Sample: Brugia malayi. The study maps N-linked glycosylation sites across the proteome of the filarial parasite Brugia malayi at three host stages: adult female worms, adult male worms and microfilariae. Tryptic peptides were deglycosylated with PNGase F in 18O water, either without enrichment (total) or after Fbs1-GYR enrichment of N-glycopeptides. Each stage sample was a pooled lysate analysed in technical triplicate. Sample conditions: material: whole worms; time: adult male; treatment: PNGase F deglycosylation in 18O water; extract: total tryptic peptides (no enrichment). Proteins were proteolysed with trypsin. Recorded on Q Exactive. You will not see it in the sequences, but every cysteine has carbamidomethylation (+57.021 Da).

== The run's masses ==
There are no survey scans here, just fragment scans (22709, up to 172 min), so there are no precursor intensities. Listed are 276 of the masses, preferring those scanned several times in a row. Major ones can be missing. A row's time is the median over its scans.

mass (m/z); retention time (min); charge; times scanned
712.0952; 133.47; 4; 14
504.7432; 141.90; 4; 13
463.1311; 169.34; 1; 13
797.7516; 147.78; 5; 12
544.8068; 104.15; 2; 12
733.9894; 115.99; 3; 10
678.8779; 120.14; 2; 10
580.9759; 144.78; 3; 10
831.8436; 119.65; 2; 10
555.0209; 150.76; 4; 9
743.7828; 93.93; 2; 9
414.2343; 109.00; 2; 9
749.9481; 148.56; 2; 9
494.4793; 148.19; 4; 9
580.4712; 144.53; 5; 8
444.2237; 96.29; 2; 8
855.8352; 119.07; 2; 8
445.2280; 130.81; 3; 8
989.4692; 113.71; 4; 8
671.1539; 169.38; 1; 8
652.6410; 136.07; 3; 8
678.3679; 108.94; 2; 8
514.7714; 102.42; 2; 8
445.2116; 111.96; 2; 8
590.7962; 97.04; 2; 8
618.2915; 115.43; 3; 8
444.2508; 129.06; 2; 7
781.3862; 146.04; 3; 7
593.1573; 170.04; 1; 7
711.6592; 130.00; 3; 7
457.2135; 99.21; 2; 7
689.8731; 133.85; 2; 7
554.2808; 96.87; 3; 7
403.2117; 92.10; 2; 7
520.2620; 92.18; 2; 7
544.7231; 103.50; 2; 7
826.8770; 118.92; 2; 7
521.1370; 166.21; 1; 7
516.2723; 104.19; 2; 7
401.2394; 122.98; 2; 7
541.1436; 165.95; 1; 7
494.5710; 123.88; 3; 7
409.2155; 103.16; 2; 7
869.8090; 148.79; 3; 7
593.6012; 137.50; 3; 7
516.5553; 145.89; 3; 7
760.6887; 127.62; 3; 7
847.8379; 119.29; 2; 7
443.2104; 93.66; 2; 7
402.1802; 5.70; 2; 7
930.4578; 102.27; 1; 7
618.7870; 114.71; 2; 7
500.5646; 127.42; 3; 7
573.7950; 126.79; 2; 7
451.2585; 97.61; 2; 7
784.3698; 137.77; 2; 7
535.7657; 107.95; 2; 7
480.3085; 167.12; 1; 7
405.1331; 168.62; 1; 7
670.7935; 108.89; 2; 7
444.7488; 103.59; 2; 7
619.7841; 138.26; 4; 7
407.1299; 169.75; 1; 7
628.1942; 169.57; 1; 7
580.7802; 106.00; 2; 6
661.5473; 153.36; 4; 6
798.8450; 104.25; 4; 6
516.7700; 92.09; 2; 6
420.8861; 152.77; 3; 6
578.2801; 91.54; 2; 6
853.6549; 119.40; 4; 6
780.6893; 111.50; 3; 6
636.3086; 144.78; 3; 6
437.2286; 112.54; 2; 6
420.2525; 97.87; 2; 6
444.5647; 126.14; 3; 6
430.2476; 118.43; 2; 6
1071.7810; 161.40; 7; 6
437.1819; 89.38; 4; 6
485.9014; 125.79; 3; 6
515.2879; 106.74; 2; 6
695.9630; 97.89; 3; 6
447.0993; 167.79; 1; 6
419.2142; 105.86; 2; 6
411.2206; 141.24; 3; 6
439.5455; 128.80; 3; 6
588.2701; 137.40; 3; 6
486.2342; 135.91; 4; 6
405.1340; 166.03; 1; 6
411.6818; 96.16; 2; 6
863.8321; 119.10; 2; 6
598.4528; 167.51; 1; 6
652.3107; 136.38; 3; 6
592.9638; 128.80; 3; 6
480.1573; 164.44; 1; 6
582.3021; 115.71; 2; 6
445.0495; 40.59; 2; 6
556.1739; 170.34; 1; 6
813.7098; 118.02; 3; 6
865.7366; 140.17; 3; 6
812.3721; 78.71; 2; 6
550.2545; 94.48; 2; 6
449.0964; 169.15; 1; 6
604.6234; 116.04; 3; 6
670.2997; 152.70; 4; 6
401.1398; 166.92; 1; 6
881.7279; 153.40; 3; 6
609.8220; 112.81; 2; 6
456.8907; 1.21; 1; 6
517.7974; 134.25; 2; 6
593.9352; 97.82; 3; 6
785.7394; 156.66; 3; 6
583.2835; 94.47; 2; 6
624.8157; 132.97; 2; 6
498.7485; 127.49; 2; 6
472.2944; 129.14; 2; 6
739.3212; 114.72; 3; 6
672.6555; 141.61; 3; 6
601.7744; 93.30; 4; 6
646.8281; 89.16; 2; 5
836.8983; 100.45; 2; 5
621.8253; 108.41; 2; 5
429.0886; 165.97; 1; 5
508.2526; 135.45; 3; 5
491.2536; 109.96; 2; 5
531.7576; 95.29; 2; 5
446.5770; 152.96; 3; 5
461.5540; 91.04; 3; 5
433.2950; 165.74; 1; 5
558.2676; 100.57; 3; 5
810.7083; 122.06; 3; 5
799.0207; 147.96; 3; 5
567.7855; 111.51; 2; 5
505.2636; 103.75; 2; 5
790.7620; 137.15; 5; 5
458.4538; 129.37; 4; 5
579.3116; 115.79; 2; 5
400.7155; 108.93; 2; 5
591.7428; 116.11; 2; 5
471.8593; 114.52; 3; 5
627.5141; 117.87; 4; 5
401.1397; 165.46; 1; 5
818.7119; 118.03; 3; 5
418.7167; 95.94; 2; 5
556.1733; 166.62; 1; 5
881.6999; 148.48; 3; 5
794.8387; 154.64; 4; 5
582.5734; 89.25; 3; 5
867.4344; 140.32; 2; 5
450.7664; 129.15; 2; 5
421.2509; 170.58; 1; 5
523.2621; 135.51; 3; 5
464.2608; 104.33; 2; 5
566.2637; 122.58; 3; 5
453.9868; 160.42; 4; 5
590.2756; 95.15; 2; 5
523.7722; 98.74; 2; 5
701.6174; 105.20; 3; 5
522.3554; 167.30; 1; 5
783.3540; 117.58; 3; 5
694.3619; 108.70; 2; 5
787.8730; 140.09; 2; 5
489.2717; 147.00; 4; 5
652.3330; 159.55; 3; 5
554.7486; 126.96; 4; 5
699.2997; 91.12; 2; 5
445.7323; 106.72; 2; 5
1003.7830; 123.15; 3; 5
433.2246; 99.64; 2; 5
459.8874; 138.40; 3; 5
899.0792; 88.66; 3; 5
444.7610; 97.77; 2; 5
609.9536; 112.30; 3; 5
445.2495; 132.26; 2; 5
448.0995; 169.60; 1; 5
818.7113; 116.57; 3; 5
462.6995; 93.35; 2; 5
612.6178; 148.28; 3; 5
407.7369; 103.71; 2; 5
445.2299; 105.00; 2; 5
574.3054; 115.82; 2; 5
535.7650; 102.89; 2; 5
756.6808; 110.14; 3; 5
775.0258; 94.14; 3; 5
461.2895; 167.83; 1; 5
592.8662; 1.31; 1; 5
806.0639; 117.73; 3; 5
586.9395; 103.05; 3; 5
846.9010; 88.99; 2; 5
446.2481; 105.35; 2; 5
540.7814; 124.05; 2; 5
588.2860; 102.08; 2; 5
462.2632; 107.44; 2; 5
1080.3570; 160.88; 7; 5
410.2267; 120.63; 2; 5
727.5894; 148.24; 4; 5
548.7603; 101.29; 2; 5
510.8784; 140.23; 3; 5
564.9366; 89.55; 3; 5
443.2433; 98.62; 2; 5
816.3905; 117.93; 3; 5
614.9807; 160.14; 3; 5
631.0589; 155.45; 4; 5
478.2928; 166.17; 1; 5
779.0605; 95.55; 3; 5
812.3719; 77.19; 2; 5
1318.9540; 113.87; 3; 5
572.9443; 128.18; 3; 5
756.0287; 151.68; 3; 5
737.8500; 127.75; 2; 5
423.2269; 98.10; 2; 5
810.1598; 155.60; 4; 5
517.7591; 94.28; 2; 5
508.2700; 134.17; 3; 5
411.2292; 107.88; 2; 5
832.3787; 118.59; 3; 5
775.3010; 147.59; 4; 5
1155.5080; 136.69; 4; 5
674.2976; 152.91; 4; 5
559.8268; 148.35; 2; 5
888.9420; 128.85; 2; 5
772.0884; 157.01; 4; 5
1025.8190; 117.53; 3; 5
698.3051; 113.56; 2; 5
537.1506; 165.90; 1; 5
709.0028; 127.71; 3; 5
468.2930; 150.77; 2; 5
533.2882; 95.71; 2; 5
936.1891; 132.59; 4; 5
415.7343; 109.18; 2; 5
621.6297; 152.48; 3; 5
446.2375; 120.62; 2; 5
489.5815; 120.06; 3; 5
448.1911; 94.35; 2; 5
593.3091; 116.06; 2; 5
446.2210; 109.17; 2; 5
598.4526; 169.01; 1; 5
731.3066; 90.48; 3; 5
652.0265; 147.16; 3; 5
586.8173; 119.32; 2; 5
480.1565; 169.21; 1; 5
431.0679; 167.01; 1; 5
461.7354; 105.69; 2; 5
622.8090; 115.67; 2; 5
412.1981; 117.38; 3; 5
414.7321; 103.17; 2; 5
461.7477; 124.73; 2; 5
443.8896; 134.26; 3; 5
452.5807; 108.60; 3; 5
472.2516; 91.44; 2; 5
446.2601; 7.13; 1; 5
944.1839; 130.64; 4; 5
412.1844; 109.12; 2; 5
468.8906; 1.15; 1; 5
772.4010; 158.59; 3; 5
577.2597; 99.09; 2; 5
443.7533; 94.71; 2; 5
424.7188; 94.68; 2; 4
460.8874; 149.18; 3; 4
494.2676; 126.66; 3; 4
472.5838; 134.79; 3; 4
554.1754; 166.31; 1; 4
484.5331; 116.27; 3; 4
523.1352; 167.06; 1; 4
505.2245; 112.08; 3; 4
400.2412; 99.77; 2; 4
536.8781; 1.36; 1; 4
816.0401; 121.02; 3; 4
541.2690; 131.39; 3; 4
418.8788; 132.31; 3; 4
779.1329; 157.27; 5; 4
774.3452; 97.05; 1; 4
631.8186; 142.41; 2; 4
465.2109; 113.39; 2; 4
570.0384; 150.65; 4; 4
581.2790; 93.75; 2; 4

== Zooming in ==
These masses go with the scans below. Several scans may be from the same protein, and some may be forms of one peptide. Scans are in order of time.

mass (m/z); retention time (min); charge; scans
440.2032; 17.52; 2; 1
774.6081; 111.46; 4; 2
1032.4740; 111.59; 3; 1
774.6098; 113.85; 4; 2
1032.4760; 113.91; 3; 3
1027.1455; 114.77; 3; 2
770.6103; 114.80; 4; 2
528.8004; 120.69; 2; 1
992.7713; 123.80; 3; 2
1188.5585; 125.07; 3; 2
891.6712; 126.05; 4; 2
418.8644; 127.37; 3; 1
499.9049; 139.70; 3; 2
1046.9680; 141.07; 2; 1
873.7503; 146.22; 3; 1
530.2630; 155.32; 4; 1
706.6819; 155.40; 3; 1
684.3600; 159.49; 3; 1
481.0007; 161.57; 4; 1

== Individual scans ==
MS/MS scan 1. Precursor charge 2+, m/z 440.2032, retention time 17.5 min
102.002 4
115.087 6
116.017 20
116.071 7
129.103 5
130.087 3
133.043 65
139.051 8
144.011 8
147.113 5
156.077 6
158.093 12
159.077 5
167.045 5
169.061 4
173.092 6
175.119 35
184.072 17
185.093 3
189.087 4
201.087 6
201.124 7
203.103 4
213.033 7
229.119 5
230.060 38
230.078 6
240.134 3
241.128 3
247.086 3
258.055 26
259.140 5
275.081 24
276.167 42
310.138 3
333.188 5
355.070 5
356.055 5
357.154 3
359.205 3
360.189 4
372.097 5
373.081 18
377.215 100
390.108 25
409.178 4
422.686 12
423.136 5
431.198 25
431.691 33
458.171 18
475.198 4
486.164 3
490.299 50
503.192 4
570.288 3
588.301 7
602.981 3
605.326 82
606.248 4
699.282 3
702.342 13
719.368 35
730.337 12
Fragment matches: 175.119: y1 +R | 276.167: y2 +T | 377.215: y3 +T | 490.299: y4 +I | 605.326: y5 +D | 719.368: y6 +N | 360.189: y6^2 | 275.081: b2 +CN | 390.108: b3 +D | 503.192: b4 +I | 158.093: y1-17 | 259.140: y2-17 | 359.205: y3-18 | 588.301: y5-17 | 702.342: y6-17 | 258.055: b2-17 | 372.097: b3-18 | 373.081: b3-17 | 486.164: b4-17 | 133.043: a1 | 247.086: a2 | 475.198: a4 | 431.198: precursor-18^2 | 431.691: precursor-17^2 | 185.093: int TT-18 | 201.124: int DI-28 | 203.103: int TT | 229.119: int DI | 230.078: int ND
Possible identities:
1. CNDITTR [99%]

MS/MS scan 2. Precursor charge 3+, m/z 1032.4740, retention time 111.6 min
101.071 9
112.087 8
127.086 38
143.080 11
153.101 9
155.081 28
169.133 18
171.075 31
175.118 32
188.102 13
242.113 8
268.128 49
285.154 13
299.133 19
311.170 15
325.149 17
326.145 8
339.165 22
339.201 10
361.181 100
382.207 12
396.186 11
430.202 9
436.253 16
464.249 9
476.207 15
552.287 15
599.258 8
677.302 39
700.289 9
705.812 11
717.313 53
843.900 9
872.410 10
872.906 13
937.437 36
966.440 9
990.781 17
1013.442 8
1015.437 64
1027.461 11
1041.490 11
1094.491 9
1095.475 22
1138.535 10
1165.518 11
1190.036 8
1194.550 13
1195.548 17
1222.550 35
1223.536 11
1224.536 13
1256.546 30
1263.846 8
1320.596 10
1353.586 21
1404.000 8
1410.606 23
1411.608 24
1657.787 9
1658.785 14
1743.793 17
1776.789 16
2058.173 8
Fragment matches: 175.118: y1 +R | 361.181: y3 +GE | 476.207: y4 +D | 717.313: y7 +P[Oxidation]GA | 1015.437: y10 +P[Oxidation]GQ | 1256.546: y13 +P[Oxidation]GA | 1353.586: y14 +P | 677.302: y14^2 | 1410.606: y15 +G | 705.812: y15^2 | 1776.789: y19 | 937.437: y20^2 +P | 339.165: b4 | 396.186: b5 +G | 552.287: b6 +R | 1094.491: b12 | 1165.518: b13 +A | 1222.550: b14 +G | 700.289: y7-17 | 101.071: a2 | 311.170: a4 | 1194.550: a14 | 127.086: int GP-28 | 143.080: int P[Oxidation]G-28 | 155.081: int GP | 171.075: int P[Oxidation]G | 242.113: int QP[Oxidation] | 268.128: int GPP[Oxidation] | 299.133: int P[Oxidation]GQ | 325.149: int GPP[Oxidation]G | 464.249: int PP[Oxidation]GPV | 112.087: Imm-R-17 | 1195.548: a14 13C | 1411.608: y15 13C
Possible identities:
1. AGPP[Oxidation]GRP[Oxidation]GNSGNAGPP[Oxidation]GPVGPP[Oxidation]GAP[Oxidation]GQP[Oxidation]GADGER [20%]
2. AGP[Oxidation]PGRP[Oxidation]GNSGNAGPP[Oxidation]GPVGPP[Oxidation]GAP[Oxidation]GQP[Oxidation]GADGER [15%]

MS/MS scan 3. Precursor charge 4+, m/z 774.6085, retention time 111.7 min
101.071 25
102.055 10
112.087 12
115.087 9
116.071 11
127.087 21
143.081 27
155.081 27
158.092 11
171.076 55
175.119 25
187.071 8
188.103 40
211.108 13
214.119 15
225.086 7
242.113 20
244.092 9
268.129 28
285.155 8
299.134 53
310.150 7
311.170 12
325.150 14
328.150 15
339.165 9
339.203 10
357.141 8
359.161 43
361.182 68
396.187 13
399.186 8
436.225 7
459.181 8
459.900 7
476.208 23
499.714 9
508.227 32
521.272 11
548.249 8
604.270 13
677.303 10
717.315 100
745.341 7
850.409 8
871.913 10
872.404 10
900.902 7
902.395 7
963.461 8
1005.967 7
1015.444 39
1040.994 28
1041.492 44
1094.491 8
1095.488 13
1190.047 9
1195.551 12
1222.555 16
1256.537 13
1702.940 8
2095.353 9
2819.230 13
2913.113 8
Fragment matches: 175.119: y1 +R | 361.182: y3 +GE | 476.208: y4 +D | 604.270: y6 +GA | 717.315: y7 +P[Oxidation] | 359.161: y7^2 | 902.395: y9 +GQ | 1015.444: y10 +P[Oxidation] | 508.227: y10^2 | 1256.537: y13 +P[Oxidation]GA | 677.303: y14^2 +P | 242.113: b3 +AGP[Oxidation] | 339.165: b4 +P | 396.187: b5 +G | 1094.491: b12 | 1222.555: b14 +AG | 745.341: b17^2 +PP[Oxidation]G | 871.913: b20^2 +PVG | 1040.994: b24^2 | 1190.047: b27^2 +P[Oxidation]GQ | 158.092: y1-17 | 459.181: y4-17 | 499.714: y10-17^2 | 101.071: a2 | 214.119: a3 | 311.170: a4 | 127.087: int PG-28 | 143.081: int GP[Oxidation]-28 | 155.081: int PG | 171.076: int GP[Oxidation] | 187.071: int AD | 211.108: int P[Oxidation]P | 244.092: int GAD | 268.129: int GP[Oxidation]P | 299.134: int P[Oxidation]GQ | 325.150: int GP[Oxidation]PG | 357.141: int P[Oxidation]GAD | 521.272: int PP[Oxidation]GPVG | 102.055: Imm-E | 112.087: Imm-R-17 | 1041.492: b24^2 13C
Possible identities:
1. AGP[Oxidation]PGRP[Oxidation]GNSGNAGPP[Oxidation]GPVGPP[Oxidation]GAP[Oxidation]GQP[Oxidation]GADGER [35%]

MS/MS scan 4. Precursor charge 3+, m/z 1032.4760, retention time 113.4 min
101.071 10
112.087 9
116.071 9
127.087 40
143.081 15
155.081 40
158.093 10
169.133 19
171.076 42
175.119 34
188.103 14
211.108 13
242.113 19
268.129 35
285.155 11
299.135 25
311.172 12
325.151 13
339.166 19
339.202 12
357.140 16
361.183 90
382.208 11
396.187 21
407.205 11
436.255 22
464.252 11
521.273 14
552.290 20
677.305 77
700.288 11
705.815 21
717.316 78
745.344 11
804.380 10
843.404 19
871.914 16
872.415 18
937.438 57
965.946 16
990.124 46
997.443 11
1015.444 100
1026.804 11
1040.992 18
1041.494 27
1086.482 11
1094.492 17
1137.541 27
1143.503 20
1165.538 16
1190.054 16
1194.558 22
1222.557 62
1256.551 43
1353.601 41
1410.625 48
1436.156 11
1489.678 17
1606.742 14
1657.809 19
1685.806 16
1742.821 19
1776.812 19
Fragment matches: 175.119: y1 +R | 361.183: y3 +GE | 717.316: y7 | 1015.444: y10 +P[Oxidation]GQ | 1086.482: y11 +A | 1143.503: y12 +G | 1256.551: y13 +P[Oxidation] | 1353.601: y14 +P | 677.305: y14^2 | 1410.625: y15 +G | 705.815: y15^2 | 1606.742: y17 +PV | 1776.812: y19 +P[Oxidation]G | 937.438: y20^2 +P | 965.946: y21^2 +G | 339.166: b4 | 396.187: b5 +G | 552.290: b6 +R | 1094.492: b12 | 1165.538: b13 +A | 1222.557: b14 +G | 1489.678: b17 +PP[Oxidation]G | 745.344: b17^2 | 1685.806: b19 +PV | 843.404: b19^2 | 1742.821: b20 +G | 871.914: b20^2 | 1040.992: b24^2 | 1190.054: b27^2 +P[Oxidation]GQ | 158.093: y1-17 | 700.288: y7-17 | 997.443: y10-18 | 101.071: a2 | 311.172: a4 | 1137.541: a13 | 1194.558: a14 | 1657.809: a19 | 1026.804: precursor-17^3 | 127.087: int GP-28 | 143.081: int P[Oxidation]G-28 | 155.081: int GP | 171.076: int P[Oxidation]G | 211.108: int PP[Oxidation] | 242.113: int QP[Oxidation] | 268.129: int GPP[Oxidation] | 299.135: int P[Oxidation]GQ | 325.151: int GPP[Oxidation]G | 357.140: int P[Oxidation]GAD | 464.252: int PP[Oxidation]GPV | 521.273: int PP[Oxidation]GPVG | 112.087: Imm-R-17 | 872.415: b20^2 13C | 1041.494: b24^2 13C
Possible identities:
1. AGPP[Oxidation]GRP[Oxidation]GNSGNAGPP[Oxidation]GPVGPP[Oxidation]GAP[Oxidation]GQP[Oxidation]GADGER [40%]
2. AGP[Oxidation]PGRP[Oxidation]GNSGNAGPP[Oxidation]GPVGPP[Oxidation]GAP[Oxidation]GQP[Oxidation]GADGER [20%]

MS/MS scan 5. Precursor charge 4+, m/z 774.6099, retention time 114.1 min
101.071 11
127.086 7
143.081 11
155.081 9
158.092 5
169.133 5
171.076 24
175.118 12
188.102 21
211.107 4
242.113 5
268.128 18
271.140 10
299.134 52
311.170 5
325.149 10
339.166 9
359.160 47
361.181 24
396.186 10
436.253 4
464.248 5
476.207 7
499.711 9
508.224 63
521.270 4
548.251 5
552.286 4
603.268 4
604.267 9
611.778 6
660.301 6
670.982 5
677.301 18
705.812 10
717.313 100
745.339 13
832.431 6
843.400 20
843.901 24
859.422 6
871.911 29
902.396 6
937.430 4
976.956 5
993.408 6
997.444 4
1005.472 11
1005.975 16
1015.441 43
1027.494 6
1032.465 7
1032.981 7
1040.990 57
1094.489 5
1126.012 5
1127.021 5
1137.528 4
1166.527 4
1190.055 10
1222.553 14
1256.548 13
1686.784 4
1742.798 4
Fragment matches: 175.118: y1 +R | 361.181: y3 +GE | 476.207: y4 +D | 604.267: y6 +GA | 717.313: y7 +P[Oxidation] | 359.160: y7^2 | 902.396: y9 +GQ | 1015.441: y10 +P[Oxidation] | 508.224: y10^2 | 1256.548: y13 +P[Oxidation]GA | 677.301: y14^2 +P | 705.812: y15^2 +G | 937.430: y20^2 | 339.166: b4 | 396.186: b5 +G | 552.286: b6 +R | 1094.489: b12 | 1222.553: b14 +AG | 611.778: b14^2 | 660.301: b15^2 +P | 745.339: b17^2 +P[Oxidation]G | 843.400: b19^2 +PV | 1742.798: b20 +G | 871.911: b20^2 | 976.956: b22^2 +PP[Oxidation] | 1005.472: b23^2 +G | 1040.990: b24^2 +A | 1190.055: b27^2 +P[Oxidation]GQ | 158.092: y1-17 | 499.711: y10-17^2 | 603.268: b14-17^2 | 101.071: a2 | 311.170: a4 | 127.086: int GP-28 | 143.081: int P[Oxidation]G-28 | 155.081: int GP | 171.076: int P[Oxidation]G | 211.107: int PP[Oxidation] | 242.113: int QP[Oxidation] | 268.128: int GPP[Oxidation] | 299.134: int P[Oxidation]GQ | 325.149: int GPP[Oxidation]G | 464.248: int PP[Oxidation]GPV | 521.270: int PP[Oxidation]GPVG | 843.901: b19^2 13C | 1005.975: b23^2 13C
Possible identities:
1. AGPP[Oxidation]GRP[Oxidation]GNSGNAGPP[Oxidation]GPVGPP[Oxidation]GAP[Oxidation]GQP[Oxidation]GADGER [50%]
2. AGP[Oxidation]PGRP[Oxidation]GNSGNAGPP[Oxidation]GPVGPP[Oxidation]GAP[Oxidation]GQP[Oxidation]GADGER [20%]

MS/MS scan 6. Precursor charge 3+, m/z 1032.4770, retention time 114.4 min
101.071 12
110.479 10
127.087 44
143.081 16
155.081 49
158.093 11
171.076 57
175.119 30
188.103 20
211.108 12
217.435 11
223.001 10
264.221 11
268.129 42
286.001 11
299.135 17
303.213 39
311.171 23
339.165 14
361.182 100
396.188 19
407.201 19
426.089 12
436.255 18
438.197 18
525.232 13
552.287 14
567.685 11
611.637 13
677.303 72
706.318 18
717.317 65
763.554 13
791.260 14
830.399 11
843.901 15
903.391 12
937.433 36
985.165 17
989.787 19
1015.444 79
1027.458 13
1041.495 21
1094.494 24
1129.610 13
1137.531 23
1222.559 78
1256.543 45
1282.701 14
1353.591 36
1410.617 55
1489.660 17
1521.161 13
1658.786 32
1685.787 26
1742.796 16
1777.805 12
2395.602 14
Fragment matches: 175.119: y1 +R | 361.182: y3 +GE | 717.317: y7 | 1015.444: y10 +P[Oxidation]GQ | 1256.543: y13 +P[Oxidation]GA | 1353.591: y14 +P | 677.303: y14^2 | 1410.617: y15 +G | 937.433: y20^2 | 989.787: y32^3 | 339.165: b4 | 396.188: b5 +G | 552.287: b6 +R | 1094.494: b12 | 1222.559: b14 +AG | 1489.660: b17 +PP[Oxidation]G | 1685.787: b19 +PV | 1742.796: b20 +G | 158.093: y1-17 | 101.071: a2 | 311.171: a4 | 127.087: int PG-28 | 143.081: int GP[Oxidation]-28 | 155.081: int PG | 171.076: int GP[Oxidation] | 211.108: int P[Oxidation]P | 268.129: int GP[Oxidation]P | 299.135: int P[Oxidation]GQ
Possible identities:
1. AGP[Oxidation]PGRP[Oxidation]GNSGNAGPP[Oxidation]GPVGPP[Oxidation]GAP[Oxidation]GQP[Oxidation]GADGER [20%]
2. AGPP[Oxidation]GRP[Oxidation]GNSGNAGP[Oxidation]PGPVGPP[Oxidation]GAP[Oxidation]GQP[Oxidation]GADGER [20%]

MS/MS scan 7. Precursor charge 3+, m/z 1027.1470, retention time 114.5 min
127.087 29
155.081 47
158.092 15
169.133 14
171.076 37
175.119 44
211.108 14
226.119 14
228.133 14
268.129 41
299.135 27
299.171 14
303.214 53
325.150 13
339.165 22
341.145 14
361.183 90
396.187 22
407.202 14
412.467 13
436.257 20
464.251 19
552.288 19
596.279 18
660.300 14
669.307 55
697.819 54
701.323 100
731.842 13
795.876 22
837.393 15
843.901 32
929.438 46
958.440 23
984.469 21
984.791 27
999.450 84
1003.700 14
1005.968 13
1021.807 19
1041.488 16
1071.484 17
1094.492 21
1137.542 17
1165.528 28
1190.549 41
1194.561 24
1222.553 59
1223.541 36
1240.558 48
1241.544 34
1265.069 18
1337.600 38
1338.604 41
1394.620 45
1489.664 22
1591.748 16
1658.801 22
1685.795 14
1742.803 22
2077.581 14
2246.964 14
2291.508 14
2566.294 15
Fragment matches: 175.119: y1 +R | 361.183: y3 +GE | 701.323: y7 | 999.450: y10 +P[Oxidation]GQ | 1240.558: y13 +P[Oxidation]GA | 1337.600: y14 +P | 669.307: y14^2 | 1394.620: y15 +G | 697.819: y15^2 | 795.876: y17^2 +PV | 929.438: y20^2 +PP[Oxidation]G | 226.119: b3 +AGP | 339.165: b4 +P[Oxidation] | 396.187: b5 +G | 552.288: b6 +R | 1094.492: b12 | 1165.528: b13 +A | 1222.553: b14 +G | 660.300: b15^2 +P | 1489.664: b17 +P[Oxidation]G | 1685.795: b19 +PV | 1742.803: b20 +G | 158.092: y1-17 | 1223.541: y13-17 | 984.469: y22-18^2 | 1041.488: y23-18^2 | 1137.542: a13 | 1194.561: a14 | 127.087: int GP-28 | 155.081: int GP | 171.076: int P[Oxidation]G | 211.108: int PP[Oxidation] | 268.129: int GPP[Oxidation] | 299.135: int P[Oxidation]GQ | 325.150: int GPP[Oxidation]G | 341.145: int PGAD | 464.251: int PP[Oxidation]GPV | 1338.604: y14 13C
Possible identities:
1. AGPP[Oxidation]GRP[Oxidation]GNSGNAGPP[Oxidation]GPVGPP[Oxidation]GAP[Oxidation]GQPGADGER [35%]

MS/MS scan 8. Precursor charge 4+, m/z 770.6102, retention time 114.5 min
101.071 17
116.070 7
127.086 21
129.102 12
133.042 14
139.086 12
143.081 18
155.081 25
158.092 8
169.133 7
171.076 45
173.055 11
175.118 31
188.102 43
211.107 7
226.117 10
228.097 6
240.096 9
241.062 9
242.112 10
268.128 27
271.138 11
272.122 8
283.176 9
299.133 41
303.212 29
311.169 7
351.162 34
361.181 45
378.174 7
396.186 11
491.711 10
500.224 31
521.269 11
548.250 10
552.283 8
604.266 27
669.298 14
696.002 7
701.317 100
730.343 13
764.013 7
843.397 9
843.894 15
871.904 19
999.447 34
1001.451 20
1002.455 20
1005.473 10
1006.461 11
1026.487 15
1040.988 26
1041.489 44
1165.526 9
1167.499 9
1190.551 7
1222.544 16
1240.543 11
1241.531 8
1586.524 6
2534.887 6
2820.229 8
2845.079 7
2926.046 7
Fragment matches: 175.118: y1 +R | 361.181: y3 +GE | 604.266: y6 +GAD | 701.317: y7 +P | 351.162: y7^2 | 999.447: y10 +P[Oxidation]GQ | 500.224: y10^2 | 1240.543: y13 +P[Oxidation]GA | 669.298: y14^2 +P | 226.117: b3 +AGP | 396.186: b5 +P[Oxidation]G | 552.283: b6 +R | 1165.526: b13 | 1222.544: b14 +G | 843.397: b19^2 | 871.904: b20^2 +G | 1005.473: b23^2 +PP[Oxidation]G | 1040.988: b24^2 +A | 158.092: y1-17 | 491.711: y10-17^2 | 1041.489: y23-18^2 | 378.174: b5-18 | 101.071: a2 | 127.086: int GP-28 | 143.081: int P[Oxidation]G-28 | 155.081: int GP | 171.076: int P[Oxidation]G | 173.055: int DG | 211.107: int PP[Oxidation] | 242.112: int P[Oxidation]GA | 268.128: int GPP[Oxidation] | 299.133: int P[Oxidation]GQ | 311.169: int GPVG | 521.269: int PP[Oxidation]GPVG | 843.894: b19^2 13C
Possible identities:
1. AGPP[Oxidation]GRP[Oxidation]GNSGNAGPP[Oxidation]GPVGPP[Oxidation]GAP[Oxidation]GQPGADGER [35%]

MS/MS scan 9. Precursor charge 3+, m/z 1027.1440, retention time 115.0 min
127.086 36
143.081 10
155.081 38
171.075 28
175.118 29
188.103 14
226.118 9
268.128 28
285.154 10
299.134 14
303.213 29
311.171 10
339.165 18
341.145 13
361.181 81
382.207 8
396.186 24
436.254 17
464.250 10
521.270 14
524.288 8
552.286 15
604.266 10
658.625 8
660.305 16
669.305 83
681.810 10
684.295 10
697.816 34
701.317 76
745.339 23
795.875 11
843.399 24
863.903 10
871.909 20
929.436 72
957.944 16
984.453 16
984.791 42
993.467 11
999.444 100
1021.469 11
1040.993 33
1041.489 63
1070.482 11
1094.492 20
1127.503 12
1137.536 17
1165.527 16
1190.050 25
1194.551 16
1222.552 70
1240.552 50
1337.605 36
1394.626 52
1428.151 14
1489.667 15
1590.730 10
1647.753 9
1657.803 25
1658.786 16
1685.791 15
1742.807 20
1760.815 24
Fragment matches: 175.118: y1 +R | 361.181: y3 +GE | 604.266: y6 +GAD | 701.317: y7 +P | 999.444: y10 +P[Oxidation]GQ | 1070.482: y11 +A | 1127.503: y12 +G | 1240.552: y13 +P[Oxidation] | 1337.605: y14 +P | 669.305: y14^2 | 1394.626: y15 +G | 697.816: y15^2 | 1590.730: y17 +PV | 795.875: y17^2 | 1647.753: y18 +G | 1760.815: y19 +P[Oxidation] | 929.436: y20^2 +P | 957.944: y21^2 +G | 993.467: y22^2 +A | 226.118: b3 +AGP | 339.165: b4 +P[Oxidation] | 396.186: b5 +G | 552.286: b6 +R | 1094.492: b12 | 1165.527: b13 +A | 1222.552: b14 +G | 660.305: b15^2 +P | 1489.667: b17 +P[Oxidation]G | 745.339: b17^2 | 1685.791: b19 +PV | 843.399: b19^2 | 1742.807: b20 +G | 871.909: b20^2 | 1040.993: b24^2 | 1190.050: b27^2 +P[Oxidation]GQ | 684.295: y7-17 | 984.453: y22-18^2 | 1041.489: y23-18^2 | 311.171: a4 | 524.288: a6 | 1137.536: a13 | 1194.551: a14 | 1657.803: a19 | 1021.469: precursor-17^3 | 127.086: int GP-28 | 143.081: int P[Oxidation]G-28 | 155.081: int GP | 171.075: int P[Oxidation]G | 268.128: int GPP[Oxidation] | 299.134: int P[Oxidation]GQ | 341.145: int PGAD | 464.250: int PP[Oxidation]GPV | 521.270: int PP[Oxidation]GPVG
Possible identities:
1. AGPP[Oxidation]GRP[Oxidation]GNSGNAGPP[Oxidation]GPVGPP[Oxidation]GAP[Oxidation]GQPGADGER [70%]

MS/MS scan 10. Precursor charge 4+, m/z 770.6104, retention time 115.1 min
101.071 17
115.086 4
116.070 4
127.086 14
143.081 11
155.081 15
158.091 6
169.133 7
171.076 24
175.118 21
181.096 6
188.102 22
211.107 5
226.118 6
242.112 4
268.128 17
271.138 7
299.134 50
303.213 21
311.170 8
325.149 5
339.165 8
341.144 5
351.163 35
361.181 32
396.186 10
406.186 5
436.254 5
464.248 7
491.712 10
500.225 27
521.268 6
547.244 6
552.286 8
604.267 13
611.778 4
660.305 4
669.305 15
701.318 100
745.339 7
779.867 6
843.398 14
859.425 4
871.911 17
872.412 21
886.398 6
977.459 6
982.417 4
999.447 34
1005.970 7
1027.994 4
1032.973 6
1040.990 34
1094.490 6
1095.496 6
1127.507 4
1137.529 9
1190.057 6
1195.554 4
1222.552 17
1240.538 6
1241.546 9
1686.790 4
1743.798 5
Fragment matches: 175.118: y1 +R | 361.181: y3 +GE | 181.096: y3^2 | 547.244: y5 +AD | 604.267: y6 +G | 701.318: y7 +P | 351.163: y7^2 | 886.398: y9 +GQ | 999.447: y10 +P[Oxidation] | 500.225: y10^2 | 1127.507: y12 +GA | 669.305: y14^2 +PP[Oxidation] | 226.118: b3 +AGP | 339.165: b4 +P[Oxidation] | 396.186: b5 +G | 552.286: b6 +R | 1094.490: b12 | 1222.552: b14 +AG | 611.778: b14^2 | 660.305: b15^2 +P | 745.339: b17^2 +P[Oxidation]G | 843.398: b19^2 +PV | 871.911: b20^2 +G | 1040.990: b24^2 | 1190.057: b27^2 +P[Oxidation]GQ | 158.091: y1-17 | 406.186: y8-18^2 | 982.417: y10-17 | 491.712: y10-17^2 | 1743.798: y19-17 | 101.071: a2 | 311.170: a4 | 127.086: int GP-28 | 143.081: int P[Oxidation]G-28 | 155.081: int GP | 171.076: int P[Oxidation]G | 211.107: int PP[Oxidation] | 242.112: int P[Oxidation]GA | 268.128: int GPP[Oxidation] | 299.134: int P[Oxidation]GQ | 325.149: int GPP[Oxidation]G | 341.144: int PGAD | 464.248: int PP[Oxidation]GPV | 521.268: int PP[Oxidation]GPVG | 872.412: b20^2 13C | 1095.496: b12 13C
Possible identities:
1. AGPP[Oxidation]GRP[Oxidation]GNSGNAGPP[Oxidation]GPVGPP[Oxidation]GAP[Oxidation]GQPGADGER [65%]

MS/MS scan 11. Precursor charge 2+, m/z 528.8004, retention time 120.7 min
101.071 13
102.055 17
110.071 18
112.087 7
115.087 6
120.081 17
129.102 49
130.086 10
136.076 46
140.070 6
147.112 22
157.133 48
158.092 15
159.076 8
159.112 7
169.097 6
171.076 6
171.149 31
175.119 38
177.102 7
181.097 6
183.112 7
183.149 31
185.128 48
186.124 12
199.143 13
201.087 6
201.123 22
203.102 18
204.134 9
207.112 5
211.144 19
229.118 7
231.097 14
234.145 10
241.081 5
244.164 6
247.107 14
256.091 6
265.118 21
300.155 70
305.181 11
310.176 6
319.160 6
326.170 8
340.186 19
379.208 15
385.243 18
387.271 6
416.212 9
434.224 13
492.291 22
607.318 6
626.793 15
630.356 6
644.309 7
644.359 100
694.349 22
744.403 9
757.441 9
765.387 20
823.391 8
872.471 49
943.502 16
Fragment matches: 147.112: y1 +K | 234.145: y2 +S | 305.181: y3 +A | 434.224: y4 +E | 644.359: y6 +PI | 757.441: y7 +I | 872.471: y8 +D | 943.502: y9 +A | 185.128: b2 +LA | 300.155: b3 +D | 129.102: y1-18 | 130.086: y1-17 | 416.212: y4-18 | 157.133: a2 | 326.170: int DIP | 340.186: int PIE | 102.055: Imm-E
Possible identities:
1. LADIPIEASK [99%]

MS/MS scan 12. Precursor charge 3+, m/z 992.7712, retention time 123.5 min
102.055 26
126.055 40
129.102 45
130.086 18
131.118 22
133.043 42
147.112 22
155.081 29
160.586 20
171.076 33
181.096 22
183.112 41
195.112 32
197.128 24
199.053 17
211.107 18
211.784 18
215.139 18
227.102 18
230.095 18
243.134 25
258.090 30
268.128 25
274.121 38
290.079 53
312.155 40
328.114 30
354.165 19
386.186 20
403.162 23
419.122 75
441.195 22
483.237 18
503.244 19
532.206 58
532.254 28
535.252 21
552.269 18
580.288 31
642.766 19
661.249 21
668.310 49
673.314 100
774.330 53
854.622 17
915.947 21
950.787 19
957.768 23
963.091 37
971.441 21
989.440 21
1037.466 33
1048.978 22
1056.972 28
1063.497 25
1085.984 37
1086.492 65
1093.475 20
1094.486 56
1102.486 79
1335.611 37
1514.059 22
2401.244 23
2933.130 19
Fragment matches: no ion series assigned
Possible identities: not identified

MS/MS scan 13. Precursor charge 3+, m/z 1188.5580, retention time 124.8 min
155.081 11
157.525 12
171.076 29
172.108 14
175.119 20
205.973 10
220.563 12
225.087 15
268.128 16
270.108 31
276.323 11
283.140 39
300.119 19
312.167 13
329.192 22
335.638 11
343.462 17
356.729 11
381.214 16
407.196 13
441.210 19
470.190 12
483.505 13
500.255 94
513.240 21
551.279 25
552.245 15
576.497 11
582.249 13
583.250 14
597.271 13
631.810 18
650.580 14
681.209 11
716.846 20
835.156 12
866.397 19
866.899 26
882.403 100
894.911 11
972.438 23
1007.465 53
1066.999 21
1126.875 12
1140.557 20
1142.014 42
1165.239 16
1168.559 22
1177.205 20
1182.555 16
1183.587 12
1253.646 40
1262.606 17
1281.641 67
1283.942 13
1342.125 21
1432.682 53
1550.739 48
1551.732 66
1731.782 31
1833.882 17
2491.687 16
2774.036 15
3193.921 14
Fragment matches: 175.119: y1 +R | 329.192: y3 +PG | 500.255: y5 +GN | 882.403: y9 | 1262.606: y13 | 631.810: y13^2 | 1432.682: y15 +P[Oxidation]G | 716.846: y15^2 | 1731.782: y18 +P[Oxidation]GE | 866.397: y18^2 | 1007.465: y21^2 +PGQ | 1142.014: y24^2 +PGD | 300.119: b3 +GEP[Oxidation] | 513.240: b5 +GR | 972.438: b10 | 1168.559: b12 +PV | 1281.641: b13 +L | 1550.739: b16 +PGD | 312.167: y3-17 | 597.271: y6-18 | 1140.557: a12 | 1253.646: a13 | 1182.555: precursor-18^3 | 155.081: int PG | 171.076: int P[Oxidation]G | 268.128: int P[Oxidation]GP | 270.108: int PGD | 283.140: int PGQ | 381.214: int PP[Oxidation]GL | 470.190: int P[Oxidation]GEP[Oxidation]G | 551.279: int P[Oxidation]GPP[Oxidation]GL | 582.249: int PGQP[Oxidation]GE | 866.899: y18^2 13C | 1551.732: b16 13C
Possible identities:
1. GEP[Oxidation]GRP[Oxidation]ASSTPVLPGDPGQP[Oxidation]GEP[Oxidation]GPP[Oxidation]GLP[Oxidation]GPDGNPGR [35%]

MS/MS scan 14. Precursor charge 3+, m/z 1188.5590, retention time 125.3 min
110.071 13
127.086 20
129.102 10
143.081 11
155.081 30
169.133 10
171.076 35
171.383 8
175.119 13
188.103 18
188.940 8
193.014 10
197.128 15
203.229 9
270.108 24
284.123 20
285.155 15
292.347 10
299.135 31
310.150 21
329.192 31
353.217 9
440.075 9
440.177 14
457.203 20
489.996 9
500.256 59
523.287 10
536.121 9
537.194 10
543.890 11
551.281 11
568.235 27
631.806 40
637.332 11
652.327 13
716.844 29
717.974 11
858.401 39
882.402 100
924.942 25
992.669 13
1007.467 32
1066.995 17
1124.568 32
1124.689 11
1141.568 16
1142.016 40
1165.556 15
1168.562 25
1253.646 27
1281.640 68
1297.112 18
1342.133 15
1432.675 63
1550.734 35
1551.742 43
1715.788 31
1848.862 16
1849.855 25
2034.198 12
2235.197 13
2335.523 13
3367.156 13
Fragment matches: 175.119: y1 +R | 329.192: y3 +PG | 500.256: y5 +GN | 882.402: y9 | 1165.556: y12 +P[Oxidation]GL | 631.806: y13^2 +P | 1432.675: y15 +P[Oxidation]G | 716.844: y15^2 | 1715.788: y18 +PGE | 858.401: y18^2 | 1007.467: y21^2 +P[Oxidation]GQ | 1142.016: y24^2 +PGD | 1168.562: b12 | 1281.640: b13 +L | 1550.734: b16 +PGD | 1848.862: b19 +P[Oxidation]GQ | 924.942: b19^2 | 1253.646: a13 | 127.086: int PG-28 | 143.081: int P[Oxidation]G-28 | 155.081: int PG | 171.076: int P[Oxidation]G | 270.108: int PGD | 284.123: int PGE | 299.135: int P[Oxidation]GQ | 440.177: int PGDP[Oxidation]G | 551.281: int P[Oxidation]GPP[Oxidation]GL | 568.235: int PGDP[Oxidation]GQ | 1551.742: b16 13C | 1849.855: b19 13C
Possible identities:
1. GEP[Oxidation]GRPASSTP[Oxidation]VLPGDP[Oxidation]GQPGEP[Oxidation]GPP[Oxidation]GLP[Oxidation]GPDGNPGR [20%]
2. GEP[Oxidation]GRP[Oxidation]ASSTPVLPGDP[Oxidation]GQPGEP[Oxidation]GPP[Oxidation]GLP[Oxidation]GPDGNPGR [20%]

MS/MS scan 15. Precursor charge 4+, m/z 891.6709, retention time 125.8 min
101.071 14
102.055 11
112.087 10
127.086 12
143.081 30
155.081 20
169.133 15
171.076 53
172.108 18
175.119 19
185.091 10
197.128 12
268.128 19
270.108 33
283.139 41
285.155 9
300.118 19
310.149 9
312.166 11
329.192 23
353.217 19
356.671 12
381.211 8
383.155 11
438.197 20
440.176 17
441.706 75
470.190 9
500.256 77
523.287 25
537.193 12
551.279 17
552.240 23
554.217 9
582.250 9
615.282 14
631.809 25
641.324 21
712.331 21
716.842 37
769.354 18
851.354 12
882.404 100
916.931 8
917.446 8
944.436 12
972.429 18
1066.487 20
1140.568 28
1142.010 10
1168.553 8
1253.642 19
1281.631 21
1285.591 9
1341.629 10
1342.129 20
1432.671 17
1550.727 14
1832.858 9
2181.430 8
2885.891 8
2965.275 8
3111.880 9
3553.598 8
Fragment matches: 175.119: y1 +R | 329.192: y3 +PG | 500.256: y5 +GN | 615.282: y6 +D | 712.331: y7 +P | 356.671: y7^2 | 769.354: y8 +G | 882.404: y9 +P[Oxidation] | 441.706: y9^2 | 631.809: y13^2 | 1432.671: y15 +P[Oxidation]G | 716.842: y15^2 | 1142.010: y24^2 | 300.118: b3 +GEP[Oxidation] | 972.429: b10 | 1168.553: b12 +PV | 1281.631: b13 +L | 641.324: b13^2 | 1550.727: b16 +PGD | 1832.858: b19 +PGQ | 916.931: b19^2 | 1066.487: b22^2 +P[Oxidation]GE | 1341.629: b28^2 | 312.166: y3-17 | 944.436: a10 | 1253.642: a13 | 127.086: int PG-28 | 143.081: int P[Oxidation]G-28 | 155.081: int PG | 169.133: int PV-28 | 171.076: int P[Oxidation]G | 185.091: int P[Oxidation]A | 197.128: int PV | 268.128: int GP[Oxidation]P | 270.108: int PGD | 283.139: int PGQ | 381.211: int P[Oxidation]PGL | 383.155: int P[Oxidation]GPD | 438.197: int P[Oxidation]GP[Oxidation]PG | 440.176: int P[Oxidation]GPDG | 470.190: int P[Oxidation]GEP[Oxidation]G | 551.279: int P[Oxidation]GP[Oxidation]PGL | 552.240: int PGDPGQ | 554.217: int P[Oxidation]GPDGN | 582.250: int PGQP[Oxidation]GE | 101.071: Imm-Q | 102.055: Imm-E | 112.087: Imm-R-17 | 1342.129: b28^2 13C
Possible identities:
1. GEP[Oxidation]GRP[Oxidation]ASSTPVLPGDPGQP[Oxidation]GEP[Oxidation]GP[Oxidation]PGLP[Oxidation]GPDGNPGR [35%]

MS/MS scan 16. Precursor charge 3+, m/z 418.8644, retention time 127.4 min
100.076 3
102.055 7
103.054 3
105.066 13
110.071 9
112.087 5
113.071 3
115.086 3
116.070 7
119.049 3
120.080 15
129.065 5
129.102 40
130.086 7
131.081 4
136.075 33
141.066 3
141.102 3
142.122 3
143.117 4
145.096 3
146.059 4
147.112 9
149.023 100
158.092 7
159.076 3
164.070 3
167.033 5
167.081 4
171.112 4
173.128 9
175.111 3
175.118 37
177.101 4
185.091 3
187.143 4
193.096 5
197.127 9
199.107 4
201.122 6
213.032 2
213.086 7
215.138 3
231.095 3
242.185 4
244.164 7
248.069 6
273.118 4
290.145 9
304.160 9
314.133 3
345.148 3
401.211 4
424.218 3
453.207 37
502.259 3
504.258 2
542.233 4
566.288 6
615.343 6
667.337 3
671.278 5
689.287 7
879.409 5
Fragment matches: 175.118: y1 +R | 290.145: y2 +D | 453.207: y3 +Y | 566.288: y4 +L | 667.337: y5 +T | 879.409: y7 +PD | 504.258: y8^2 +K | 248.069: b2 +SC | 689.287: b6 | 345.148: b6^2 | 158.092: y1-17 | 273.118: y2-17 | 671.278: b6-18 | 314.133: int PDT | 112.087: Imm-R-17 | 136.075: Imm-Y
Possible identities:
1. SCKPDTLYDR [99%]

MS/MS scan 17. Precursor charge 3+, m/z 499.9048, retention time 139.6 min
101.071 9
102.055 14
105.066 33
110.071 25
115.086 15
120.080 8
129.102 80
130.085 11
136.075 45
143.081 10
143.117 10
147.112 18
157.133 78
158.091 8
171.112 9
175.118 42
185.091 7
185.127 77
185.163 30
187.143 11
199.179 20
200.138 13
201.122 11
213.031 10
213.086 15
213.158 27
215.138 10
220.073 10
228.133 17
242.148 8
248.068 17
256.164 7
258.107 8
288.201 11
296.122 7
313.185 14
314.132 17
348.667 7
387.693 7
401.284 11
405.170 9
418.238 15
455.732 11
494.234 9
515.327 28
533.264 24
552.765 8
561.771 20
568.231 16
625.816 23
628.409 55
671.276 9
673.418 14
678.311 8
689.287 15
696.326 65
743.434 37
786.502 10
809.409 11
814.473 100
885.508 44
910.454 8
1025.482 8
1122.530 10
Compared with scan 16, this peptide measures about 243.12 Da heavier. The peaks in common include scan 16's b2 and b6. Moved by the same mass: that scan's y1 to 418.238 (y3 here), y2 to 533.264 (y4 here), y3 to 696.326 (y5 here), y4 to 809.409 (y6 here), y5 to 910.454 (y7 here).
Fragment matches: 147.112: y1 +K | 418.238: y3 +RD | 533.264: y4 +D | 696.326: y5 +Y | 348.667: y5^2 | 809.409: y6 +L | 910.454: y7 +T | 455.732: y7^2 | 1025.482: y8 +D | 1122.530: y9 +P | 561.771: y9^2 | 625.816: y10^2 +K | 248.068: b2 +SC | 689.287: b6 | 129.102: y1-18 | 130.085: y1-17 | 678.311: y5-18 | 552.765: y9-18^2 | 671.276: b6-18 | 220.073: a2 | 296.122: int PDT-18 | 314.132: int PDT | 136.075: Imm-Y
Possible identities:
1. SCKPDTLYDRDK [99%]

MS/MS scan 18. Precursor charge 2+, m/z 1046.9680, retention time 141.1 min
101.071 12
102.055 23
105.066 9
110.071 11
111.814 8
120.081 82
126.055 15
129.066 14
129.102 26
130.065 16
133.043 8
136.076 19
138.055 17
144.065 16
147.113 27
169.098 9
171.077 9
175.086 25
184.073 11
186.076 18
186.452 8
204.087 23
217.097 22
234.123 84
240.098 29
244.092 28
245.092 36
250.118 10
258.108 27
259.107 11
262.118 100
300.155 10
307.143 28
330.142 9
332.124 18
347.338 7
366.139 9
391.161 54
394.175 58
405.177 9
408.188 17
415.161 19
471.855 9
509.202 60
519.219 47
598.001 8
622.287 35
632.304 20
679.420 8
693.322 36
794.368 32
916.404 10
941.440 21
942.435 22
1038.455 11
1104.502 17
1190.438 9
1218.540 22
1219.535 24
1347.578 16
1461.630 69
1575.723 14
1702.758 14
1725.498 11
Fragment matches: 147.113: y1 +K | 307.143: y2 +C | 394.175: y3 +S | 509.202: y4 +D | 622.287: y5 +L | 693.322: y6 +A | 794.368: y7 +T | 941.440: y8 +F | 1104.502: y9 +Y | 1218.540: y10 +N | 1347.578: y11 +E | 1461.630: y12 +N | 1702.758: y14 +QI | 916.404: y15^2 +E | 262.118: b2 +NF | 391.161: b3 +E | 519.219: b4 +Q | 632.304: b5 +I | 129.102: y1-18 | 245.092: b2-17 | 234.123: a2 | 1038.455: precursor-17^2 | 240.098: int EQ-18 | 244.092: int NE | 258.108: int EQ | 300.155: int ALD | 405.177: int FEQ | 101.071: Imm-Q | 102.055: Imm-E | 120.081: Imm-F | 133.043: Imm-C(cam) | 136.076: Imm-Y | 1219.535: y10 13C
Possible identities:
1. NFEQINENYFTALDSCK [99%]

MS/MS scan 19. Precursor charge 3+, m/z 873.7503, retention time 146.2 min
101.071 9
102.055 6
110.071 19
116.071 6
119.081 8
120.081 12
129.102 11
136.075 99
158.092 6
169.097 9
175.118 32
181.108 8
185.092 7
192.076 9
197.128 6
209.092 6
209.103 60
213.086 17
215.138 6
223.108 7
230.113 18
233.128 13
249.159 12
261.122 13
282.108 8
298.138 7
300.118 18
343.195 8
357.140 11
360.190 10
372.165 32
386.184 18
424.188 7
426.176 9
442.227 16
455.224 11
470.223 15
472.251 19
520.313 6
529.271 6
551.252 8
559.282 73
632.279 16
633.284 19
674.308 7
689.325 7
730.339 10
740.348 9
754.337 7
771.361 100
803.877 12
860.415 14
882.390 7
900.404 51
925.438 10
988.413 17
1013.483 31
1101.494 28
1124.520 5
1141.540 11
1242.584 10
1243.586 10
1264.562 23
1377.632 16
Fragment matches: 175.118: y1 +R | 472.251: y4 +PAE | 559.282: y5 +S | 674.308: y6 +D | 771.361: y7 +P | 386.184: y7^2 | 900.404: y8 +E | 1013.483: y9 +I | 1141.540: y10 +Q | 1242.584: y11 +T | 209.103: b2 +AH | 372.165: b3 +Y | 632.279: b5 +PY | 988.413: b9 | 1101.494: b10 +I | 551.252: b10^2 | 1264.562: b11 +Y | 1377.632: b12 +I | 689.325: b12^2 | 803.877: b14^2 +TQ | 860.415: b15^2 +I | 158.092: y1-17 | 455.224: y4-17 | 754.337: y7-17 | 882.390: y8-18 | 181.108: a2 | 169.097: int PA | 185.092: int SP | 197.128: int IT-18 | 213.086: int PD | 215.138: int IT | 230.113: int TQ | 233.128: int YP-28 | 261.122: int YP | 282.108: int PDS-18 | 298.138: int PAE | 300.118: int PDS | 343.195: int ITQ | 357.140: int PDSG | 424.188: int YPY | 470.223: int PDSGI | 633.284: int PDSGIY | 101.071: Imm-Q | 102.055: Imm-E | 110.071: Imm-H | 136.075: Imm-Y | 1243.586: y11 13C
Possible identities:
1. AHYPYPDSGIYITQIEPDSPAER [99%]

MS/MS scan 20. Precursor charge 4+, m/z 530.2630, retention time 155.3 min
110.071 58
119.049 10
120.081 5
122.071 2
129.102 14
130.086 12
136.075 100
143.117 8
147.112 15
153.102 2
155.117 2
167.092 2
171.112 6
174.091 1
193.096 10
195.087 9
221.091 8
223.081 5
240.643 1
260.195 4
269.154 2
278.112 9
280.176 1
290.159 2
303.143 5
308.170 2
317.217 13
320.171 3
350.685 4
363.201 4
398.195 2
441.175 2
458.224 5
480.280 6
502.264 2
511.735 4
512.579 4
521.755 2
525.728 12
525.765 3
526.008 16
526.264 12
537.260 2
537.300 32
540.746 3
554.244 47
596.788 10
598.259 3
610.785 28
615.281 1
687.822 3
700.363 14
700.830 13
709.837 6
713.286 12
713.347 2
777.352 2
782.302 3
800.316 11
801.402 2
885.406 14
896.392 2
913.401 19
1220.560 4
Fragment matches: 147.112: y1 +K | 260.195: y2 +I | 317.217: y3 +G | 480.280: y4 +Y | 240.643: y4^2 | 537.300: y5 +G | 269.154: y5^2 | 700.363: y6 +Y | 350.685: y6^2 | 801.402: y7 +T | 320.171: b2 +YR | 598.259: b4 +YD | 713.286: b5 +D | 800.316: b6 +S | 913.401: b7 +I | 525.728: b8^2 +H | 554.244: b9^2 +G | 1220.560: b10 +I | 610.785: b10^2 | 709.837: b12^2 +PT | 129.102: y1-18 | 130.086: y1-17 | 303.143: b2-17 | 782.302: b6-18 | 700.830: b12-18^2 | 885.406: a7 | 526.008: precursor-17^4 | 143.117: int GI-28 | 167.092: int HG-28 | 171.112: int GI | 193.096: int YG-28 | 195.087: int HG | 221.091: int YG | 278.112: int GYG | 308.170: int IHG | 441.175: int YGYG | 110.071: Imm-H | 136.075: Imm-Y
Possible identities:
1. YRYDDSIHGIPTYGYGIK [99%]

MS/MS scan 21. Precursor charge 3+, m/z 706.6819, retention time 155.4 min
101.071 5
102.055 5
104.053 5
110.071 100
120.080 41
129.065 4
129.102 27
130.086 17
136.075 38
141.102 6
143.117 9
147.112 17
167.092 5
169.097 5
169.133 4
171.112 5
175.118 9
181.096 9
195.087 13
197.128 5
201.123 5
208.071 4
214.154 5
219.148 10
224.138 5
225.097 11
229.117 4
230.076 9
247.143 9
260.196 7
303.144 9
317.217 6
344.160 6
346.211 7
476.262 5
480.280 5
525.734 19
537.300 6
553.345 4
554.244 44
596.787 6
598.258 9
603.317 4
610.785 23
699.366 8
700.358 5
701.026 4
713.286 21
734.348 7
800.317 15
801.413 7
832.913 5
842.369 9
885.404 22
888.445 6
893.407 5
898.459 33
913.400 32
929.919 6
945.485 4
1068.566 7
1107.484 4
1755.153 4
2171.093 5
The same neutral mass as scan 20, at another charge and at about the same time. The peaks in common include that scan's b10^2, y1, y2, y3, y4, y5, y6 and y7.
Fragment matches: 147.112: y1 +K | 260.196: y2 +I | 317.217: y3 +G | 480.280: y4 +Y | 537.300: y5 +G | 700.358: y6 +Y | 801.413: y7 +T | 898.459: y8 +P | 1068.566: y10 +GI | 603.317: y11^2 +H | 598.258: b4 | 713.286: b5 +D | 800.317: b6 +S | 913.400: b7 +I | 525.734: b8^2 +H | 1107.484: b9 +G | 554.244: b9^2 | 610.785: b10^2 +I | 929.919: b16^2 | 129.102: y1-18 | 130.086: y1-17 | 303.144: b2-17 | 885.404: a7 | 143.117: int GI-28 | 167.092: int HG-28 | 171.112: int GI | 195.087: int HG | 201.123: int SI | 110.071: Imm-H | 136.075: Imm-Y
Possible identities:
1. YRYDDSIHGIPTYGYGIK [99%]

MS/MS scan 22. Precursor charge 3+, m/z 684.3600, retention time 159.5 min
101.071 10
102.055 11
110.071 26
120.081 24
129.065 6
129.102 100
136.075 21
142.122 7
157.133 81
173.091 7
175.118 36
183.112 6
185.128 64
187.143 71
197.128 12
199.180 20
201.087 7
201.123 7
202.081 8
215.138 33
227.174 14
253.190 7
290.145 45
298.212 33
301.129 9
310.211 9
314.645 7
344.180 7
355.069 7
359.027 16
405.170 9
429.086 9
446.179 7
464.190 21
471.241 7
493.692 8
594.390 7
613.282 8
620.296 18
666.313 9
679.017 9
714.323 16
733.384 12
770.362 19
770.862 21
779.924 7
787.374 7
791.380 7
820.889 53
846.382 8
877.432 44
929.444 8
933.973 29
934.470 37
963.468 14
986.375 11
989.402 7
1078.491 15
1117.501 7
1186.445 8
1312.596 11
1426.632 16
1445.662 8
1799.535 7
Fragment matches: 175.118: y1 +R | 290.145: y2 +D | 405.170: y3 +D | 620.296: y5 +SK | 733.384: y6 +L | 963.468: y8 +TE | 1078.491: y9 +D | 613.282: y10^2 +F | 1312.596: y11 +S | 1426.632: y12 +N | 770.362: y13^2 +I | 820.889: y14^2 +T | 877.432: y15^2 +I | 933.973: y16^2 +I | 185.128: b2 +AI | 298.212: b3 +I | 157.133: a2 | 183.112: int LS-18 | 187.143: int IT-28 | 197.128: int IT-18 | 199.180: int II-28 | 201.123: int LS | 202.081: int NS | 215.138: int IT | 227.174: int II | 344.180: int TEL | 102.055: Imm-E | 120.081: Imm-F | 770.862: y13^2 13C | 934.470: y16^2 13C
Possible identities:
1. AIIITINSFDTELSKDDR [99%]

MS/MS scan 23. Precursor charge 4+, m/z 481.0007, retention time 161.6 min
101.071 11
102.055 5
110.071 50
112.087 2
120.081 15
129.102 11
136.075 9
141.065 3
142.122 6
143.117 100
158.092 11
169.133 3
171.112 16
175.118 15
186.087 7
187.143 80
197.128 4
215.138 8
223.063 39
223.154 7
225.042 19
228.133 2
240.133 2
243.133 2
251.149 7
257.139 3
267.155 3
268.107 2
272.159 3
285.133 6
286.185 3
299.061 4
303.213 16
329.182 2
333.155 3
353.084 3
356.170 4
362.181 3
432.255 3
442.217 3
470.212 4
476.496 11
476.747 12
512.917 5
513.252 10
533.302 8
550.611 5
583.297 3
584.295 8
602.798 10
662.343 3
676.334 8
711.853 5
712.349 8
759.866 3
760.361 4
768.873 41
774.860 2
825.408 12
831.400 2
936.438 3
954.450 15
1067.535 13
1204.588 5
Fragment matches: 175.118: y1 +R | 303.213: y2 +K | 432.255: y3 +E | 533.302: y4 +T | 267.155: y4^2 | 662.343: y5 +E | 825.408: y6 +Y | 954.450: y7 +E | 1067.535: y8 +L | 1204.588: y9 +H | 602.798: y9^2 | 676.334: y10^2 +F | 711.853: y11^2 +A | 768.873: y12^2 +N | 512.917: y12^3 | 550.611: y13^3 +I | 584.295: y14^3 +T | 171.112: b2 +GI | 272.159: b3 +T | 158.092: y1-17 | 286.185: y2-17 | 936.438: y7-18 | 759.866: y12-18^2 | 760.361: y12-17^2 | 143.117: a2 | 476.496: precursor-18^4 | 476.747: precursor-17^4 | 186.087: int NA | 187.143: int IT-28 | 197.128: int IT-18 | 215.138: int IT | 223.154: int HL-28 | 228.133: int IN | 243.133: int LE | 251.149: int HL | 257.139: int FH-28 | 285.133: int FH | 329.182: int TIN | 333.155: int NAF | 356.170: int AFH | 470.212: int NAFH | 102.055: Imm-E | 110.071: Imm-H | 112.087: Imm-R-17 | 120.081: Imm-F | 136.075: Imm-Y | 712.349: y11^2 13C
Possible identities:
1. GITINAFHLEYETEKR [99%]

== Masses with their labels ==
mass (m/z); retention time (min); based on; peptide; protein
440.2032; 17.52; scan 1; CNDITTR; Bm10358 (A0A0J9XY23)
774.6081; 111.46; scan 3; AGP[Oxidation]PGRP[Oxidation]GNSGNAGPP[Oxidation]GPVGPP[Oxidation]GAP[Oxidation]GQP[Oxidation]GADGER (only a guess); Bma-col-109, if the peptide is right
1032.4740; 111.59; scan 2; AGPP[Oxidation]GRP[Oxidation]GNSGNAGPP[Oxidation]GPVGPP[Oxidation]GAP[Oxidation]GQP[Oxidation]GADGER (only a guess); Bma-col-109, if the peptide is right
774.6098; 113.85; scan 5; AGPP[Oxidation]GRP[Oxidation]GNSGNAGPP[Oxidation]GPVGPP[Oxidation]GAP[Oxidation]GQP[Oxidation]GADGER (uncertain); Bma-col-109, if the peptide is right
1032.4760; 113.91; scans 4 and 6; AGPP[Oxidation]GRP[Oxidation]GNSGNAGPP[Oxidation]GPVGPP[Oxidation]GAP[Oxidation]GQP[Oxidation]GADGER (only a guess); Bma-col-109, if the peptide is right
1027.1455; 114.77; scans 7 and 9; AGPP[Oxidation]GRP[Oxidation]GNSGNAGPP[Oxidation]GPVGPP[Oxidation]GAP[Oxidation]GQPGADGER (uncertain); Bma-col-109, if the peptide is right
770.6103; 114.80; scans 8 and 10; AGPP[Oxidation]GRP[Oxidation]GNSGNAGPP[Oxidation]GPVGPP[Oxidation]GAP[Oxidation]GQPGADGER (uncertain); Bma-col-109, if the peptide is right
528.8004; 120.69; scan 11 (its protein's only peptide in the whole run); LADIPIEASK; bma-ostd-1 (rests on one peptide)
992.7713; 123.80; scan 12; unknown; -
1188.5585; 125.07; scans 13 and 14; GEP[Oxidation]GRP[Oxidation]ASSTPVLPGDPGQP[Oxidation]GEP[Oxidation]GPP[Oxidation]GLP[Oxidation]GPDGNPGR (only a guess); Bma-col-109, if the peptide is right
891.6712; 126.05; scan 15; GEP[Oxidation]GRP[Oxidation]ASSTPVLPGDPGQP[Oxidation]GEP[Oxidation]GP[Oxidation]PGLP[Oxidation]GPDGNPGR (only a guess); Bma-col-109, if the peptide is right
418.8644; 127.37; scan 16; SCKPDTLYDR; Bm10358 (A0A0J9XY23)
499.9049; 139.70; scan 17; SCKPDTLYDRDK; Bm10358 (A0A0J9XY23)
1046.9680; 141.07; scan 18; NFEQINENYFTALDSCK; Bm10358 (A0A0J9XY23)
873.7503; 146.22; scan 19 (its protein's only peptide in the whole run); AHYPYPDSGIYITQIEPDSPAER; bma-txbp-3 (rests on one peptide)
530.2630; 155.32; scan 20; YRYDDSIHGIPTYGYGIK; Bm9837, isoform b (A0A4E9FLR2)
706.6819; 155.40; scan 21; YRYDDSIHGIPTYGYGIK; Bm9837, isoform b (A0A4E9FLR2)
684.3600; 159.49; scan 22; AIIITINSFDTELSKDDR; Bma-vha-16
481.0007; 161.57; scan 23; GITINAFHLEYETEKR; Bma-tufm-1

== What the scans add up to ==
- Scans 1, 16, 17 and 18: 4 peptides of Bm10358 (Bm10358, A0A0J9XY23). These scans cover residues 23-29, 65-81 and 170-181 of its 216 residues.